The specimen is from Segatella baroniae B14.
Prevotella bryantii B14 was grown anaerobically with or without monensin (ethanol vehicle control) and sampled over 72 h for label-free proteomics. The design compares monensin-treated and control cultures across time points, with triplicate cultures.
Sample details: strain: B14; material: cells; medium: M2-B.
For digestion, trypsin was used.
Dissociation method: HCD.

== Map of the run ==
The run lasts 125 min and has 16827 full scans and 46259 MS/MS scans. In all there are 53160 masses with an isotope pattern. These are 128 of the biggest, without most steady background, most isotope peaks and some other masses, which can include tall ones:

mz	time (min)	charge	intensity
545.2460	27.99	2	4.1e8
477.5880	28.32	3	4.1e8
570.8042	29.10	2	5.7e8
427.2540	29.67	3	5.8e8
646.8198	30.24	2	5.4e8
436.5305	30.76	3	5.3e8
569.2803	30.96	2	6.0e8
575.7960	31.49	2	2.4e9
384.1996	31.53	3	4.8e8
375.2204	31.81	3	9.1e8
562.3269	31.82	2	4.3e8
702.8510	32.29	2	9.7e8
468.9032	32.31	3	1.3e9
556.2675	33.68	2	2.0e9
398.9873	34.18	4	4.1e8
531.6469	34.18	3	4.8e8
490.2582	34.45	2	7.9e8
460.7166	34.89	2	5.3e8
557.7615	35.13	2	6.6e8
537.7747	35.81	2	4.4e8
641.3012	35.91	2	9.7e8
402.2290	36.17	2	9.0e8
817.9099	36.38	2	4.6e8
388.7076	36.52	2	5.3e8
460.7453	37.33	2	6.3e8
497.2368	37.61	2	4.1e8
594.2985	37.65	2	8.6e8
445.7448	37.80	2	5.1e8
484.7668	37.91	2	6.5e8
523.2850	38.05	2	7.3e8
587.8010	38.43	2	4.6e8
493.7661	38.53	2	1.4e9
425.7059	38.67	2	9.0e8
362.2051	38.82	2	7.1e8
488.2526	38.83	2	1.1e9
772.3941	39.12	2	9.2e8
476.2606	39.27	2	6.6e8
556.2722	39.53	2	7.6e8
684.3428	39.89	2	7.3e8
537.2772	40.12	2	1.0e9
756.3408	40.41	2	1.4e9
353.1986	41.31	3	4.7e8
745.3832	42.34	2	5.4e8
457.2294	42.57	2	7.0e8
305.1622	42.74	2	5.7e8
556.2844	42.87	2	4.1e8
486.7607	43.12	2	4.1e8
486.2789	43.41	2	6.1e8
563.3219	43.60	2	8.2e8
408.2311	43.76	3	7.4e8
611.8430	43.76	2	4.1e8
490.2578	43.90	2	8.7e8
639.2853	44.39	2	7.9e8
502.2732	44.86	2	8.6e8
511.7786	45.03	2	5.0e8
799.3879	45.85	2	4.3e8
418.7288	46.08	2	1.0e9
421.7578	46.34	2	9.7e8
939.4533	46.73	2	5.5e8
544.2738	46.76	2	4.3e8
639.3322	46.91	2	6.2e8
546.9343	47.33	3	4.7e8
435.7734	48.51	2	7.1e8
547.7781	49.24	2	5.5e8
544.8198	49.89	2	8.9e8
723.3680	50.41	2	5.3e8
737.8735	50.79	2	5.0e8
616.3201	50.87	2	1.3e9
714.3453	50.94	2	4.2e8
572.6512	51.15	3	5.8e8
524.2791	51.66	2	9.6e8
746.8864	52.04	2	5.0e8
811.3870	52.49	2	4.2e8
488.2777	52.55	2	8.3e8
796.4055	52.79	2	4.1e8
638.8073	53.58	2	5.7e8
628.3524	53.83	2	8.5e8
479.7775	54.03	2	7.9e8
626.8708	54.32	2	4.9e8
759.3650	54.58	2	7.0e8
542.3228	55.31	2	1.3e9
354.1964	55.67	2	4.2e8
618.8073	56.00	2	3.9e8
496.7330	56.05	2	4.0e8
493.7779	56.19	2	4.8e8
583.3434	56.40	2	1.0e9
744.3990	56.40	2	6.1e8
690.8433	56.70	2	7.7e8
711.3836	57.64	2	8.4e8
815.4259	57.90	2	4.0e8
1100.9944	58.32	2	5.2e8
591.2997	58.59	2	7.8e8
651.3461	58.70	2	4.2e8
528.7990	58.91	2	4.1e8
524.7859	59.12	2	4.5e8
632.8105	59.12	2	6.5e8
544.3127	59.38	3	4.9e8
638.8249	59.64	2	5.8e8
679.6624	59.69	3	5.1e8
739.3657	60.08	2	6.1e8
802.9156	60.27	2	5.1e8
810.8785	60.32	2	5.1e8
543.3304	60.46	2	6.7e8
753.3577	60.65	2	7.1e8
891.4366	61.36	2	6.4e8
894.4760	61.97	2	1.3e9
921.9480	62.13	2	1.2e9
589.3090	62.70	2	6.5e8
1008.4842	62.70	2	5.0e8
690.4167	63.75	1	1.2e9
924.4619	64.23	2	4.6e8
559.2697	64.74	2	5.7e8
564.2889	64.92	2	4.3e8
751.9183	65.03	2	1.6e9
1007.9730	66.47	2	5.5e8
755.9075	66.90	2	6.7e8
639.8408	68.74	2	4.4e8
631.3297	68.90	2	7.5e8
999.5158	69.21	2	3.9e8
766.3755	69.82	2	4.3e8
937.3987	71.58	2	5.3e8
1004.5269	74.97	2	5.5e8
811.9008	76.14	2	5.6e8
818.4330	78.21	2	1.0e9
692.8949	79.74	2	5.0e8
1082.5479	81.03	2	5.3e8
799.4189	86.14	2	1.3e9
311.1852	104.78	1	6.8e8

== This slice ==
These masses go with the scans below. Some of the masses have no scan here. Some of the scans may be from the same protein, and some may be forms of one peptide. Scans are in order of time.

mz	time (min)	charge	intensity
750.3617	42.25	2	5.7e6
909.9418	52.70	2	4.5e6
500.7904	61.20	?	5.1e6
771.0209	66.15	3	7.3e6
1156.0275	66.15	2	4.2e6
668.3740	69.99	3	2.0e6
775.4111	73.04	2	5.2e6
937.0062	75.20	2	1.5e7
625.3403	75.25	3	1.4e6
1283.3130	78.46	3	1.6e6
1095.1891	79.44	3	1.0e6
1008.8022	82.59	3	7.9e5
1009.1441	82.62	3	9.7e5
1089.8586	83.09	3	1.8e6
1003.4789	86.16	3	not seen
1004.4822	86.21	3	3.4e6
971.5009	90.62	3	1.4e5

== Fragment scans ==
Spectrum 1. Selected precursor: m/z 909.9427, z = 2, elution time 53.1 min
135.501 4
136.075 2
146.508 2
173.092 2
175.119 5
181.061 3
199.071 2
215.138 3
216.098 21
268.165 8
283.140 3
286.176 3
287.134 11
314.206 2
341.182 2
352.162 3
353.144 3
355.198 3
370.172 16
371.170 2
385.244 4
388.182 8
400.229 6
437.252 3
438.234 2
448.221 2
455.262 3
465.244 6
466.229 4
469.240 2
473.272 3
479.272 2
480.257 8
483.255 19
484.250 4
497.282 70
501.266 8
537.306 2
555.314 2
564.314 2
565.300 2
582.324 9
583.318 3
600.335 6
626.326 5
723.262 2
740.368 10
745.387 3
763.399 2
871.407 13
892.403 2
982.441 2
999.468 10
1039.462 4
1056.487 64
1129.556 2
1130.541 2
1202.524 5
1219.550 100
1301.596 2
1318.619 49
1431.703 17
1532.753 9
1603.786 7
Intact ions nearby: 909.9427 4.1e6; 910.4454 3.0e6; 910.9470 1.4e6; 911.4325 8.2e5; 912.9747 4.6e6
Fragment ions:
y1: 175.119
y4: 400.229
y5: 497.282
y6: 626.326
y7: 740.368
y8: 871.407
y9: 999.468
y10: 1056.487
y11: 1219.550
y12: 1318.619
y13: 1431.703
y14: 1532.753
y15: 1603.786
b2: 216.098
b3: 287.134
b4: 388.182
b5: 501.266
b6: 600.335
b7: 763.399
y5-NH3: 480.257
y9-NH3: 982.441
y10-NH3: 1039.462
y11-NH3: 1202.524
y12-NH3: 1301.596
b2-NH3: 199.071
b4-H2O: 370.172
b5-H2O: 483.255
b6-H2O: 582.324
b7-H2O: 745.387
a5: 473.272
internal AT: 173.092
internal TL: 215.138
internal ATL-H2O: 268.165
internal ATL: 286.176
internal TLV: 314.206
internal ATLV: 385.244
internal VYGQ: 448.221
imm Y: 136.075
Matches:
1) SQATLVYGQMNEPPGAR (0.99)

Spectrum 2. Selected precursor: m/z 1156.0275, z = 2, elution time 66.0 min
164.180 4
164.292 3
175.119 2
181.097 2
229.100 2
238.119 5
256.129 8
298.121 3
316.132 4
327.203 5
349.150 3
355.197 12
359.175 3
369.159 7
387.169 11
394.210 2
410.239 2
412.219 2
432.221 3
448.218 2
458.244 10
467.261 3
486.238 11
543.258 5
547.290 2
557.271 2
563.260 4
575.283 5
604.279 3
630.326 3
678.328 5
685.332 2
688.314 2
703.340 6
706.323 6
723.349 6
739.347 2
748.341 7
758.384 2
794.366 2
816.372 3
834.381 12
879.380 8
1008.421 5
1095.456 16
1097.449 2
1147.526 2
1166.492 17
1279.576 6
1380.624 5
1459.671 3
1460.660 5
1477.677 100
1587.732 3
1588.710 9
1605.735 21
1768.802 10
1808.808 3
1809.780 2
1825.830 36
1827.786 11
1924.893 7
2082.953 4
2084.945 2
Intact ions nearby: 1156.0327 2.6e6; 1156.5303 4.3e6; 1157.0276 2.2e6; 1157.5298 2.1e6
Fragment ions:
y1: 175.119
y3: 432.221
y4: 563.260
y6: 748.341
y7: 879.380
y8: 1008.421
y9: 1095.456
y10: 1166.492
y11: 1279.576
y12: 1380.624
y13: 1477.677
y13(2+): 739.347
y14: 1605.735
y15: 1768.802
y16: 1825.830
y17: 1924.893
y19: 2082.953
b2: 229.100
b3: 316.132
b4: 387.169
b5: 486.238
b6: 543.258
b7: 706.323
b8: 834.381
y13-H2O: 1459.671
y13-NH3: 1460.660
y14-H2O: 1587.732
y14-NH3: 1588.710
y14-H2O(2+): 794.366
y16-NH3: 1808.808
b3-H2O: 298.121
b4-H2O: 369.159
b7-H2O: 688.314
b8-H2O: 816.372
a4: 359.175
a5: 458.244
a7: 678.328
parent-NH3(2+): 1147.526
internal PSA-H2O: 238.119
internal PSA: 256.129
internal GYQ: 349.150
internal PSAV: 355.197
internal PSAVG: 412.219
internal VGYQ: 448.218
internal PSAVGY: 575.283
Matches:
1) MPSAVGYQPTLASEMGQMQER (0.99)

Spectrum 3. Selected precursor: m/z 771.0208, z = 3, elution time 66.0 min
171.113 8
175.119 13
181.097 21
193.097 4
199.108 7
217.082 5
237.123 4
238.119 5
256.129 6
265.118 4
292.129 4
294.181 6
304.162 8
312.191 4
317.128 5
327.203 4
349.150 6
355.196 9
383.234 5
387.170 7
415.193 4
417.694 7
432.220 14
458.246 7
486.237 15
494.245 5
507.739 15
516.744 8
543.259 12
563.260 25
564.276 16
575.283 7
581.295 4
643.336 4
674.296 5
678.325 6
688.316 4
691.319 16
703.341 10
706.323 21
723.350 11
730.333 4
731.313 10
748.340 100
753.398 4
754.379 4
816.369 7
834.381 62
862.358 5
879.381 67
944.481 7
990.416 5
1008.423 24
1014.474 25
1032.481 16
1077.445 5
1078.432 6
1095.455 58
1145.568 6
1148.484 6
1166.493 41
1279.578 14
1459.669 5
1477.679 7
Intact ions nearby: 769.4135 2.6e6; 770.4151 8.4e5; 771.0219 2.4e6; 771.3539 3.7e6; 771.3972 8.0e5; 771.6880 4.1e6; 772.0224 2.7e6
Same neutral mass as scan 2, at another charge and at about the same time. Shared peaks include that scan's y4, y6, y7, y8, y9, y10, y11 and y13.
Fragment ions:
y1: 175.119
y2: 304.162
y3: 432.220
y4: 563.260
y5: 691.319
y6: 748.340
y7: 879.381
y8: 1008.423
y9: 1095.455
y10: 1166.493
y11: 1279.578
y13: 1477.679
b4: 387.170
b5: 486.237
b6: 543.259
b7: 706.323
b8: 834.381
b10: 1032.481
b11: 1145.568
y3-NH3: 415.193
y5-NH3: 674.296
y6-H2O: 730.333
y6-NH3: 731.313
y7-NH3: 862.358
y8-H2O: 990.416
y9-H2O: 1077.445
y9-NH3: 1078.432
y10-H2O: 1148.484
y13-H2O: 1459.669
b7-H2O: 688.316
b8-H2O: 816.369
b10-H2O: 1014.474
a5: 458.246
a7: 678.325
internal AV: 171.113
internal PT-H2O: 181.097
internal PT: 199.108
internal SE: 217.082
internal PSA-H2O: 238.119
internal PSA: 256.129
internal YQ: 292.129
internal PTL-H2O: 294.181
internal PTL: 312.191
internal MGQ: 317.128
internal GYQ: 349.150
internal PSAV: 355.196
internal PSAVGY: 575.283
Matches:
1) MPSAVGYQPTLASEMGQMQER (0.99)

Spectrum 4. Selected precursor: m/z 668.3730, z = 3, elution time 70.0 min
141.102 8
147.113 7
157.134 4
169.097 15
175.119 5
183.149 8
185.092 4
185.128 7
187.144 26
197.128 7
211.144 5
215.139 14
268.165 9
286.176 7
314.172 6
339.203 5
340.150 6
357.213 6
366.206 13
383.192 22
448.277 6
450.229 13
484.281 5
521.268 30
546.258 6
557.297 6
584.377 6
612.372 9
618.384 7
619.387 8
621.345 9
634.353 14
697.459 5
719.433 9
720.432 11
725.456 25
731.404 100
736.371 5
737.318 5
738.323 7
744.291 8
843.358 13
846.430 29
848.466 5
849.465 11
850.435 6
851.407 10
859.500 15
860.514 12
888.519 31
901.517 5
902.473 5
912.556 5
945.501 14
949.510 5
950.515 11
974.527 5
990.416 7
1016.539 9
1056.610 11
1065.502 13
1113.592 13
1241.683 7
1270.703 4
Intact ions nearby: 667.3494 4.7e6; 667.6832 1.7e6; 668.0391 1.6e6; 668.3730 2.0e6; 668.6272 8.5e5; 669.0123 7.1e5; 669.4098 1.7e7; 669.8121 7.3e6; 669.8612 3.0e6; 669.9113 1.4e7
Fragment ions:
y1: 175.119
y4: 450.229
y5: 521.268
y6: 634.353
y7: 731.404
y7(2+): 366.206
y8: 846.430
y9: 945.501
y10: 1016.539
y11: 1113.592
y11(2+): 557.297
b6: 612.372
b7: 725.456
b8: 888.519
b10: 1056.610
b12: 1270.703
b9-H2O(2+): 484.281
a6: 584.377
a7: 697.459
internal PA-CO: 141.102
internal IA-CO: 157.134
internal PA: 169.097
internal PL-CO: 183.149
internal IA: 185.128
internal PL: 211.144
internal PAV: 268.165
internal IAE: 314.172
internal PAVD: 383.192
Matches:
1) KIAELGIYPAVDPLASTSR selected as M+2 (0.99)

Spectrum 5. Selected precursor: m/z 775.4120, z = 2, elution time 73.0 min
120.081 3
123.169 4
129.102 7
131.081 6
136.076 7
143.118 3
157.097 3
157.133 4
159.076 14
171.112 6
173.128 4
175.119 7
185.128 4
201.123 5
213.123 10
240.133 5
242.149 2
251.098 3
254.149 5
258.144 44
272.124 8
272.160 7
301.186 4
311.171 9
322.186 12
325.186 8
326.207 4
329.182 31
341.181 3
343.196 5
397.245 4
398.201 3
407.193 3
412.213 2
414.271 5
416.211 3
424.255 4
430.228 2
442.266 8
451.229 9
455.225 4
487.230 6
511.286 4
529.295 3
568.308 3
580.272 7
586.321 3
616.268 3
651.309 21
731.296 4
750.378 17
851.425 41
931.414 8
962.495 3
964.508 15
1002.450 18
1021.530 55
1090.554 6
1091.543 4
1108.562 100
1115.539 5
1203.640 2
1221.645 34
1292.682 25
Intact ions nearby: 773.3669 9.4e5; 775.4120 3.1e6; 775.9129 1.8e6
Fragment ions:
y1: 175.119
y2: 322.186
y3: 451.229
y4: 580.272
y5: 651.309
y6: 750.378
y7: 851.425
y8: 964.508
y9: 1021.530
y10: 1108.562
y11: 1221.645
y12: 1292.682
b2: 159.076
b3: 258.144
b4: 329.182
b5: 442.266
b6: 529.295
b7: 586.321
y10-H2O: 1090.554
y10-NH3: 1091.543
y11-H2O: 1203.640
b3-H2O: 240.133
b4-H2O: 311.171
b5-H2O: 424.255
b6-H2O: 511.286
b7-H2O: 568.308
a2: 131.081
a4: 301.186
a5: 414.271
internal AV-CO: 143.118
internal AL-CO: 157.133
internal AV: 171.112
internal LS-CO: 173.128
internal AL: 185.128
internal LS: 201.123
internal AVA: 242.149
internal ALS-H2O: 254.149
internal ALS: 272.160
imm F: 120.081
Matches:
1) SAVALSGLTVAEEFR (0.99)

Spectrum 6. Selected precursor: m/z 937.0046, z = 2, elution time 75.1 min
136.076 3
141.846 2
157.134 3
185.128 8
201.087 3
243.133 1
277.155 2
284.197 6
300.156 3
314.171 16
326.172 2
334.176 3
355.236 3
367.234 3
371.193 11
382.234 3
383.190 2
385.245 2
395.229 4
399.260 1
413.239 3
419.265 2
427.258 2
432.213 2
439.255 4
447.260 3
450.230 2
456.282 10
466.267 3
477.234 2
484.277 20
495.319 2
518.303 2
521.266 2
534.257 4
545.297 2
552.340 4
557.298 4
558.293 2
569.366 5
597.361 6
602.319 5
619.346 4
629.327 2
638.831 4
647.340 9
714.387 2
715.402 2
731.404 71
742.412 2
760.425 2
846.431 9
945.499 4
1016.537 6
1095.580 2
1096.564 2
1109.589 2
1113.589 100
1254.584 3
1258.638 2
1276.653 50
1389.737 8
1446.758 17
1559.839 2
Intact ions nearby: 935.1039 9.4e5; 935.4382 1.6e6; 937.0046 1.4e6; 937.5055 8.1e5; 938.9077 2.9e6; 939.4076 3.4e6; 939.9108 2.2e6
Fragment ions:
y4: 450.230
y5: 521.266
y7: 731.404
y8: 846.431
y9: 945.499
y10: 1016.537
y11: 1113.589
y11(2+): 557.298
y12: 1276.653
y12(2+): 638.831
y13: 1389.737
y14: 1446.758
y15: 1559.839
b2: 185.128
b3: 314.171
b4: 427.258
b5: 484.277
b6: 597.361
b7: 760.425
y11-H2O: 1095.580
y11-NH3: 1096.564
y12-H2O: 1258.638
b5-H2O: 466.267
b7-H2O: 742.412
a2: 157.134
a4: 399.260
a5: 456.282
a6: 569.366
internal AE: 201.087
internal EL: 243.133
internal IY: 277.155
internal LGI: 284.197
internal ELG: 300.156
internal DPL: 326.172
internal GIY: 334.176
internal AELG: 371.193
internal PAVD: 383.190
internal ELGI: 413.239
internal LGIY: 447.260
imm Y: 136.076
Matches:
1) IAELGIYPAVDPLASTSR (0.99)

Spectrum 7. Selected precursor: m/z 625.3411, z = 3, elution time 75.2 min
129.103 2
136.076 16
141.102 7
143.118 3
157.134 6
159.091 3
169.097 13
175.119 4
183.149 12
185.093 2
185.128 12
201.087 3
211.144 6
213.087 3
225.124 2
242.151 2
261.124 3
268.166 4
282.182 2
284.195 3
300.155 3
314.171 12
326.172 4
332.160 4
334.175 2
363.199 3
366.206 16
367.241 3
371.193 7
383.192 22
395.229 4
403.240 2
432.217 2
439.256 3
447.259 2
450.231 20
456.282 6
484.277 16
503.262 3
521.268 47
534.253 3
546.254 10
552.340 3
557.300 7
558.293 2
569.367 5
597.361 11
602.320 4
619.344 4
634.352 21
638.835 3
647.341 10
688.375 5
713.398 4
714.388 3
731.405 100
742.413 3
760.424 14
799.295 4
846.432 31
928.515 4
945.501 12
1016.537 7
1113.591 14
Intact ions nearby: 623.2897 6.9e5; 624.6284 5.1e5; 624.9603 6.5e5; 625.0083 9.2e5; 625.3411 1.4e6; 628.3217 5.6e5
Fragment ions:
y1: 175.119
y3: 363.199
y4: 450.231
y5: 521.268
y6: 634.352
y7: 731.405
y7(2+): 366.206
y8: 846.432
y9: 945.501
y10: 1016.537
y11: 1113.591
y11(2+): 557.300
y12(2+): 638.835
b2: 185.128
b3: 314.171
b5: 484.277
b6: 597.361
b7: 760.424
b9: 928.515
y4-H2O: 432.217
y5-H2O: 503.262
y7-H2O: 713.398
b7-H2O: 742.413
a2: 157.134
a5: 456.282
a6: 569.367
internal PA-CO: 141.102
internal PA: 169.097
internal PL-CO: 183.149
internal DP-CO: 185.093
internal AE: 201.087
internal PL: 211.144
internal DP: 213.087
internal YP: 261.124
internal PAV: 268.166
internal PLA: 282.182
internal LGI: 284.195
internal ELG: 300.155
internal DPL: 326.172
internal YPA: 332.160
internal GIY: 334.175
internal AELG: 371.193
internal PAVD: 383.192
internal LGIY: 447.259
imm Y: 136.076
Matches:
1) IAELGIYPAVDPLASTSR selected as M+1 (0.98)

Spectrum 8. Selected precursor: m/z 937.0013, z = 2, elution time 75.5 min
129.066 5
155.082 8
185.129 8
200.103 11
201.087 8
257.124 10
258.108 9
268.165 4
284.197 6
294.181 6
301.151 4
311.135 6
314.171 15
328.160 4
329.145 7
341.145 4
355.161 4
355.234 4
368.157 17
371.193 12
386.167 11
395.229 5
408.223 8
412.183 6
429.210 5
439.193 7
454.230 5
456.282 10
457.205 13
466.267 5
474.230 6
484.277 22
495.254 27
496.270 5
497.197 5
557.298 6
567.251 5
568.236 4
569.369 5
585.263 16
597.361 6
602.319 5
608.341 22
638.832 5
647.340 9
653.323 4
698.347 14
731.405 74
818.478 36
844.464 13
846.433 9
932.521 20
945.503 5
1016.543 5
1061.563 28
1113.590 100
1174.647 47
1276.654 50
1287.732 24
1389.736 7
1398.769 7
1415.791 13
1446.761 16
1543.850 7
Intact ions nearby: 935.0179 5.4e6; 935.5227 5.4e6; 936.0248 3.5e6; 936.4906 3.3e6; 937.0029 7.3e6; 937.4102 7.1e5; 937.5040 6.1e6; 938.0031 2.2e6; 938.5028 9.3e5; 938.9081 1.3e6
The same precursor as scan 6 and at about the same time. Recurring here: that scan's y9, y10, y11, y11(2+), y12, y12(2+), y13 and y14.
Fragment ions:
y7: 731.405
y8: 846.433
y9: 945.503
y10: 1016.543
y11: 1113.590
y11(2+): 557.298
y12: 1276.654
y12(2+): 638.832
y13: 1389.736
y14: 1446.761
b2: 185.129
b3: 314.171
b5: 484.277
b6: 597.361
b5-H2O: 466.267
a5: 456.282
a6: 569.369
internal PAV: 268.165
internal LGI: 284.197
internal AELG: 371.193
Matches:
1) IAELGIYPAVDPLASTSR (0.90)
Likely interfering peptide: AGAEGAQIIENPILSNFK, 2+, precursor 936.50. Ions: b2 129.066, b3 200.103, y2 294.181, b4 329.145, b5 386.167, y3 408.223, b6 457.205, y4 495.254, b7 585.263, y5 608.341, b8 698.347, y7 818.478, y8 932.521, y9 1061.563, y10 1174.647, y11 1287.732, y12 1415.791, y14 1543.850

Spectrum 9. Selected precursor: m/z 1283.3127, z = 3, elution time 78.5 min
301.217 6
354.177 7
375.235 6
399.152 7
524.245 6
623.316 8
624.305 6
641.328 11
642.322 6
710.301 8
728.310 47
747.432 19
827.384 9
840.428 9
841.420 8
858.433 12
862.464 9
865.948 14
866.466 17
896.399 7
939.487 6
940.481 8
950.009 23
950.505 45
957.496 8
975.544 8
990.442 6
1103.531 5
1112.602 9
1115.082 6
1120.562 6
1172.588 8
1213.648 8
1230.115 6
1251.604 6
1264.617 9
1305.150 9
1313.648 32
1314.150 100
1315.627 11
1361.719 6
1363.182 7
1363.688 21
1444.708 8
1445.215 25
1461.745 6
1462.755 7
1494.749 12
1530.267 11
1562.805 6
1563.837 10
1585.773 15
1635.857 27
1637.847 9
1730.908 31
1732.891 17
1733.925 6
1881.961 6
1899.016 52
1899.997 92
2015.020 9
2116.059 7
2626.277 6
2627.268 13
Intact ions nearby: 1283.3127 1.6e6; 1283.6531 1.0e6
Fragment ions:
y3: 375.235
y7: 747.432
y8: 862.464
y9: 975.544
y10: 1112.602
y11: 1213.648
y13: 1461.745
y14: 1562.805
y16: 1730.908
y16(2+): 865.948
y18: 1899.016
y18(2+): 950.009
y25: 2626.277
y25(2+): 1313.648
y26(2+): 1363.182
y27(2+): 1444.708
b9: 858.433
b10: 957.496
b11: 1120.562
y18-NH3: 1881.961
y25-NH3(2+): 1305.150
b4-H2O: 354.177
b7-H2O: 641.328
b7-NH3: 642.322
b9-H2O: 840.428
b9-NH3: 841.420
b10-H2O: 939.487
b10-NH3: 940.481
b11-NH3: 1103.531
internal PADD: 399.152
y18(2+)+i: 950.505
y25(2+)+i: 1314.150
y26(2+)+i: 1363.688
y27(2+)+i: 1445.215
y13+i: 1462.755
y25+i: 2627.268
Matches:
1) NGSITSVQAVYVPADDLTDPAPATTFTHLDATTVLSR selected as M+3 (0.90)

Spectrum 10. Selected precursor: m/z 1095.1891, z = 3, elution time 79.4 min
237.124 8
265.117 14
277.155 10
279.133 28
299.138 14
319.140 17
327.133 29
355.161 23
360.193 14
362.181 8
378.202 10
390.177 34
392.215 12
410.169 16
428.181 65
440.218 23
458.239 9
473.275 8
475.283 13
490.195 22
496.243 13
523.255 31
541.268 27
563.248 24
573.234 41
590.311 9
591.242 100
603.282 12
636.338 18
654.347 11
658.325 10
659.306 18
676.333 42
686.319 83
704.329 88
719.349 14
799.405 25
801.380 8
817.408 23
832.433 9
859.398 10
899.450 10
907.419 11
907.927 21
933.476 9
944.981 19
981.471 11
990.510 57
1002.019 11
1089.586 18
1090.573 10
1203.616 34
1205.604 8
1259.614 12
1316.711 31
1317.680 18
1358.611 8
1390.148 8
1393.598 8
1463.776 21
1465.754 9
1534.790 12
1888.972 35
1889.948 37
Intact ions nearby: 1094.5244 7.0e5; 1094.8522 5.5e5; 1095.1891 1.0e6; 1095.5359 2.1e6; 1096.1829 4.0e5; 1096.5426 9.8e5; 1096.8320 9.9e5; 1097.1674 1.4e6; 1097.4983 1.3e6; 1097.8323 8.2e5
Fragment ions:
y4: 475.283
y5: 590.311
y6: 719.349
y7: 832.433
y8: 933.476
y9: 990.510
y10: 1089.586
y11: 1203.616
y12: 1316.711
y13: 1463.776
y14: 1534.790
y17: 1888.972
y17(2+): 944.981
y25(2+): 1390.148
b3: 319.140
b4: 390.177
b13: 1393.598
y8-H2O(2+): 458.239
a4: 362.181
internal PEQ: 355.161
Matches:
1) GFNAIM[Oxidation]DGEVDDLPEQAFLNVGTIEDAKEK selected as M+2 (0.95)

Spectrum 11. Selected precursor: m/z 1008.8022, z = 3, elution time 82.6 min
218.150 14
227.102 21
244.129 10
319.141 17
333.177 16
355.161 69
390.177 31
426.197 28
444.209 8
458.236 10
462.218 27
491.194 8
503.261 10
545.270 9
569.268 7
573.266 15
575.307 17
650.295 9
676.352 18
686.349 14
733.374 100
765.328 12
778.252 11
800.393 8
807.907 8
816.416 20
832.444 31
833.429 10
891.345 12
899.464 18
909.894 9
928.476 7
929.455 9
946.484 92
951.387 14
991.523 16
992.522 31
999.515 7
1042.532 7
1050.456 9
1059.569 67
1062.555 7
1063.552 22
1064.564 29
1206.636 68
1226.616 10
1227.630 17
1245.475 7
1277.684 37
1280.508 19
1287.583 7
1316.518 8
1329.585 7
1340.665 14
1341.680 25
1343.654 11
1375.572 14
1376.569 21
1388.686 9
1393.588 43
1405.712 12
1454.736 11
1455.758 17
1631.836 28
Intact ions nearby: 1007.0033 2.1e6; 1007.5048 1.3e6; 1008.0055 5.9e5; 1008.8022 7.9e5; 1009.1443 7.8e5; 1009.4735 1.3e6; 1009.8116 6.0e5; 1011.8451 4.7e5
Fragment ions:
y2: 218.150
y3: 333.177
y4: 462.218
y5: 575.307
y6: 676.352
y7: 733.374
y8: 832.444
y9: 946.484
y10: 1059.569
y11: 1206.636
y12: 1277.684
y15: 1631.836
y15(2+): 816.416
b3: 319.141
b4: 390.177
b5: 503.261
b6: 650.295
b7: 765.328
b9: 951.387
b10: 1050.456
b12: 1280.508
b13: 1393.588
y4-H2O: 444.209
y9-H2O: 928.476
y9-NH3: 929.455
y10-NH3: 1042.532
y15-NH3(2+): 807.907
b13-H2O: 1375.572
b13-NH3: 1376.569
internal PE: 227.102
internal PEQ: 355.161
internal PEQA: 426.197
internal PEQAF: 573.266
internal PEQAFL: 686.349
Matches:
1) GFNAIM[Oxidation]DGEVDDLPEQAFLNVGTIEDAK (0.90)

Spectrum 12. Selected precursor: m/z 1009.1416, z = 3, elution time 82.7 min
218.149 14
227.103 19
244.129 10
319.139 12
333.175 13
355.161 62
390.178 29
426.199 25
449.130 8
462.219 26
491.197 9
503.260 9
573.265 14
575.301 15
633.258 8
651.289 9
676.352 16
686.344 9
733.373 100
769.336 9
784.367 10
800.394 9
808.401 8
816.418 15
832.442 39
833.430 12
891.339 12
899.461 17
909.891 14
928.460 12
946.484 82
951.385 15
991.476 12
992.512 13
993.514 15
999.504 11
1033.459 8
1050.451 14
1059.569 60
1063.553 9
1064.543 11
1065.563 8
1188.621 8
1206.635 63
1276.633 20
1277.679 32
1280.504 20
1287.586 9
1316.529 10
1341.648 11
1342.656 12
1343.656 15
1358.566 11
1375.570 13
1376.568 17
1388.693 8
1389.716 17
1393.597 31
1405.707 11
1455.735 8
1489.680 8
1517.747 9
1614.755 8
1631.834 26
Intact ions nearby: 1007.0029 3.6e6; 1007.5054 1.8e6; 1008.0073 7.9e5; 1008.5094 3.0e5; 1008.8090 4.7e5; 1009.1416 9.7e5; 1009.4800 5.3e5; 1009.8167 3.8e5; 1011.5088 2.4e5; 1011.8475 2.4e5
Fragment ions:
y2: 218.149
y3: 333.175
y4: 462.219
y5: 575.301
y6: 676.352
y7: 733.373
y8: 832.442
y9: 946.484
y10: 1059.569
y11: 1206.635
y12: 1277.679
y15: 1631.834
y15(2+): 816.418
b3: 319.139
b4: 390.178
b5: 503.260
b9: 951.385
b10: 1050.451
b12: 1280.504
b13: 1393.597
y11-H2O: 1188.621
y13-NH3: 1388.693
y14-NH3: 1517.747
b13-H2O: 1375.570
b13-NH3: 1376.568
internal PE: 227.103
internal PEQ: 355.161
internal PEQA: 426.199
internal M[Oxidation]DGE: 449.130
internal PEQAF: 573.265
Matches:
1) GFNAIM[Oxidation]DGEVDDLPEQAFLNVGTIEDAK selected as M+1 (0.99)

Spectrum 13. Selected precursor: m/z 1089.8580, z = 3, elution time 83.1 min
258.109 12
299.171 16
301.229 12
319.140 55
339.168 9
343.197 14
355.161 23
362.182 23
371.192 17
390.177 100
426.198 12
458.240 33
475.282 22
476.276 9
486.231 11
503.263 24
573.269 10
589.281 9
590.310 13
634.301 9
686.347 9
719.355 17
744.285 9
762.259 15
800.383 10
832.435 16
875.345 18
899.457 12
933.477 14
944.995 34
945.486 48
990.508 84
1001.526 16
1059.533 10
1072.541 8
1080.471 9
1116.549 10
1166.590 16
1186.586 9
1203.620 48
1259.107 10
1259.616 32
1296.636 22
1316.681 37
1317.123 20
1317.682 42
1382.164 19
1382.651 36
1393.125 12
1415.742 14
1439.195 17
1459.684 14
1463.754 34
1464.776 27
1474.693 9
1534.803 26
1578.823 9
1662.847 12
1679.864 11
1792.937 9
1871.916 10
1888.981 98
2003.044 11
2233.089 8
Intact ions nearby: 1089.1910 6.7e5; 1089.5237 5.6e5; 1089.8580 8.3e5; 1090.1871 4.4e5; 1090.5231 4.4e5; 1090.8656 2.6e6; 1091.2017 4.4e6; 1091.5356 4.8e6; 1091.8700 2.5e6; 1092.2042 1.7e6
Fragment ions:
y4: 475.282
y5: 590.310
y6: 719.355
y7: 832.435
y8: 933.477
y9: 990.508
y11: 1203.620
y12: 1316.681
y13: 1463.754
y14: 1534.803
y17(2+): 945.486
y18: 2003.044
y19(2+): 1059.533
y20: 2233.089
y21(2+): 1166.590
y23(2+): 1259.616
y24(2+): 1317.123
y25(2+): 1382.651
y26(2+): 1439.195
y27(2+): 1474.693
b3: 319.140
b4: 390.177
b5: 503.263
b6: 634.301
y8-H2O(2+): 458.240
y10-NH3: 1072.541
y11-NH3: 1186.586
y17-H2O: 1871.916
b5-NH3: 486.231
a4: 362.182
internal NAI: 299.171
y12+i: 1317.682
Matches:
1) GFNAIMDGEVDDLPEQ[Deamidated]AFLNVGTIEDAKEK selected as M+1 (0.55)
2) GFNAIMDGEVDDLPEQAFLNVGTIEDAKEK selected as M+2 (0.35)
The extra dalton could be deamidation or an isotope peak.

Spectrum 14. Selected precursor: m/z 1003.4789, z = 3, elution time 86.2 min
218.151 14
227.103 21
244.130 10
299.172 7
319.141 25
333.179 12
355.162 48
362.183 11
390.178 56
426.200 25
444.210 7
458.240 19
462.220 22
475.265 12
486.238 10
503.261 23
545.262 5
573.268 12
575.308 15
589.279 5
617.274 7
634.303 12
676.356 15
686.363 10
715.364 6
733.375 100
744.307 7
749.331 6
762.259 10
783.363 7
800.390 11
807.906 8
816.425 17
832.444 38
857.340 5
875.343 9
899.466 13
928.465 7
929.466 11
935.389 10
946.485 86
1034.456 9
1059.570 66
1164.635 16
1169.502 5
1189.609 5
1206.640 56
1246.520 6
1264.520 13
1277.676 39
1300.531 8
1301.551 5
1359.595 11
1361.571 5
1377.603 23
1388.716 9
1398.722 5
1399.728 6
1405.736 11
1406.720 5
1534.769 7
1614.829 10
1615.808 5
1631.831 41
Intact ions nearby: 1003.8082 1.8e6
Against scan 11, the neutral mass is about 15.97 Da lighter. The peaks in common include scan 11's y7, y8, y9, y10, y11, y12, y15 and y15(2+). Moved by the same mass: that scan's b12 to 1264.520, b13 to 1377.603.
Fragment ions:
y2: 218.151
y3: 333.179
y4: 462.220
y5: 575.308
y6: 676.356
y7: 733.375
y8: 832.444
y9: 946.485
y10: 1059.570
y11: 1206.640
y12: 1277.676
y13: 1405.736
y14: 1534.769
y15: 1631.831
y15(2+): 816.425
b3: 319.141
b4: 390.178
b5: 503.261
b6: 634.303
b7: 749.331
b9: 935.389
b10: 1034.456
b12: 1264.520
b13: 1377.603
y4-H2O: 444.210
y7-H2O: 715.364
y9-NH3: 929.466
y11-NH3: 1189.609
y13-NH3: 1388.716
y15-NH3(2+): 807.906
b5-NH3: 486.238
b6-NH3: 617.274
b13-H2O: 1359.595
a4: 362.183
a5: 475.265
internal PE: 227.103
internal NAI: 299.172
internal PEQ: 355.162
internal PEQA: 426.200
internal PEQAF: 573.268
Matches:
1) GFNAIMDGEVDDLPEQAFLNVGTIEDAK (0.99)

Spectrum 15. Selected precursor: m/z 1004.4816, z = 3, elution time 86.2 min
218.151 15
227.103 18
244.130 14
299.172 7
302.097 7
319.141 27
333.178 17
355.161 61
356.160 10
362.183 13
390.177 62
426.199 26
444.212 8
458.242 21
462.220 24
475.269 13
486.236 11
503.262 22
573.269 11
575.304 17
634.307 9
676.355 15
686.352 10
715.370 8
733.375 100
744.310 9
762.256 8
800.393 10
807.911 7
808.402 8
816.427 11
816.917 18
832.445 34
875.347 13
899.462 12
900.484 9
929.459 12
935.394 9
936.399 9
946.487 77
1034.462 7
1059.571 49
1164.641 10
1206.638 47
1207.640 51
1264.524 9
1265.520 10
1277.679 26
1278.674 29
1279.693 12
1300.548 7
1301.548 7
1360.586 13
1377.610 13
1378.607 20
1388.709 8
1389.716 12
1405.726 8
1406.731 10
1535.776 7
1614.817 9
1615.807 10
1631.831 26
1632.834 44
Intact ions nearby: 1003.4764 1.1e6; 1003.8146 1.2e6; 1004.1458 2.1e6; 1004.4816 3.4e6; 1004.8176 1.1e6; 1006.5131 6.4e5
Fragment ions:
y2: 218.151
y3: 333.178
y4: 462.220
y5: 575.304
y6: 676.355
y7: 733.375
y8: 832.445
y9: 946.487
y10: 1059.571
y11: 1206.638
y12: 1277.679
y13: 1405.726
y15: 1631.831
y15(2+): 816.427
b3: 319.141
b4: 390.177
b5: 503.262
b6: 634.307
b9: 935.394
b10: 1034.462
b12: 1264.524
b13: 1377.610
y4-H2O: 444.212
y7-H2O: 715.370
y9-NH3: 929.459
y13-NH3: 1388.709
y15-NH3: 1614.817
y15-NH3(2+): 807.911
b5-NH3: 486.236
b13-NH3: 1360.586
a4: 362.183
a5: 475.269
internal PE: 227.103
internal NAI: 299.172
internal DGE: 302.097
internal PEQ: 355.161
internal PEQA: 426.199
internal PEQAF: 573.269
internal PEQAFL: 686.352
b9+i: 936.399
y11+i: 1207.640
b12+i: 1265.520
y12+i: 1278.674
b13+i: 1378.607
y13-NH3+i: 1389.716
y13+i: 1406.731
y15-NH3+i: 1615.807
y15+i: 1632.834
Matches:
1) GFNAIMDGEVDDLPEQAFLNVGTIEDAK selected as M+3 (0.95)

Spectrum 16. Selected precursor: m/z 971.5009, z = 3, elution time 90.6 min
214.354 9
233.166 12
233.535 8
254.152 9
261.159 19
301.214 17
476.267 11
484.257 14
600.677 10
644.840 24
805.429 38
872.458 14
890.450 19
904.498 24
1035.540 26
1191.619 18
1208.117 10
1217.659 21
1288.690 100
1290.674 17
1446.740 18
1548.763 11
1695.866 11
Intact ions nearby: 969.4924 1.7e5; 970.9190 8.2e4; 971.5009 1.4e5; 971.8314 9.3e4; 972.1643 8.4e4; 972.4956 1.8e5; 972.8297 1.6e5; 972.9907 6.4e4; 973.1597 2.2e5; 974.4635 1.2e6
Fragment ions:
y4: 476.267
y7: 805.429
y8: 904.498
y9: 1035.540
y11: 1191.619
y12: 1288.690
y12(2+): 644.840
y14: 1446.740
b2: 261.159
b8-H2O: 872.458
a2: 233.166
internal PGV: 254.152
internal PGVMV: 484.257
Matches:
1) FLSQPFAVAEQFTGTPGVMVSIEDTIK (0.90)

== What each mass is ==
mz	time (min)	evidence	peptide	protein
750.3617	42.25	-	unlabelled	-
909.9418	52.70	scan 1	SQATLVYGQMNEPPGAR	atpD
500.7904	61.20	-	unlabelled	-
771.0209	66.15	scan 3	MPSAVGYQPTLASEMGQMQER	atpD
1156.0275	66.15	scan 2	MPSAVGYQPTLASEMGQMQER	atpD
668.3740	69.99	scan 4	KIAELGIYPAVDPLASTSR selected as M+2	atpD
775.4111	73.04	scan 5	SAVALSGLTVAEEFR	atpD
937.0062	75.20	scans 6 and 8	IAELGIYPAVDPLASTSR	atpD
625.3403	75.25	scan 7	IAELGIYPAVDPLASTSR selected as M+1	atpD
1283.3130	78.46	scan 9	NGSITSVQAVYVPADDLTDPAPATTFTHLDATTVLSR selected as M+3	atpD
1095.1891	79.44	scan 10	GFNAIM[Oxidation]DGEVDDLPEQAFLNVGTIEDAKEK selected as M+2	atpD
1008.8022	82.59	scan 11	GFNAIM[Oxidation]DGEVDDLPEQAFLNVGTIEDAK	atpD
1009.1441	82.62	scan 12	GFNAIM[Oxidation]DGEVDDLPEQAFLNVGTIEDAK selected as M+1	atpD
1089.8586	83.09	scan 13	GFNAIMDGEVDDLPEQ[Deamidated]AFLNVGTIEDAKEK selected as M+1 (uncertain)	atpD
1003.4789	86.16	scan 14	GFNAIMDGEVDDLPEQAFLNVGTIEDAK	atpD
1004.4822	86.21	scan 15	GFNAIMDGEVDDLPEQAFLNVGTIEDAK selected as M+3	atpD
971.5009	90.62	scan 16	FLSQPFAVAEQFTGTPGVMVSIEDTIK	atpD

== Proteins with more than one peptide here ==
- Scans 1, 2, 3, 4, 5, 6, 7, 8, 9, 10, 11, 12, 13, 14, 15 and 16: 9 peptides of ATP synthase subunit beta (atpD, D8DW44, Segatella baroniae). These scans cover residues 237-268, 304-324, 330-385 and 442-498 of its 508 residues.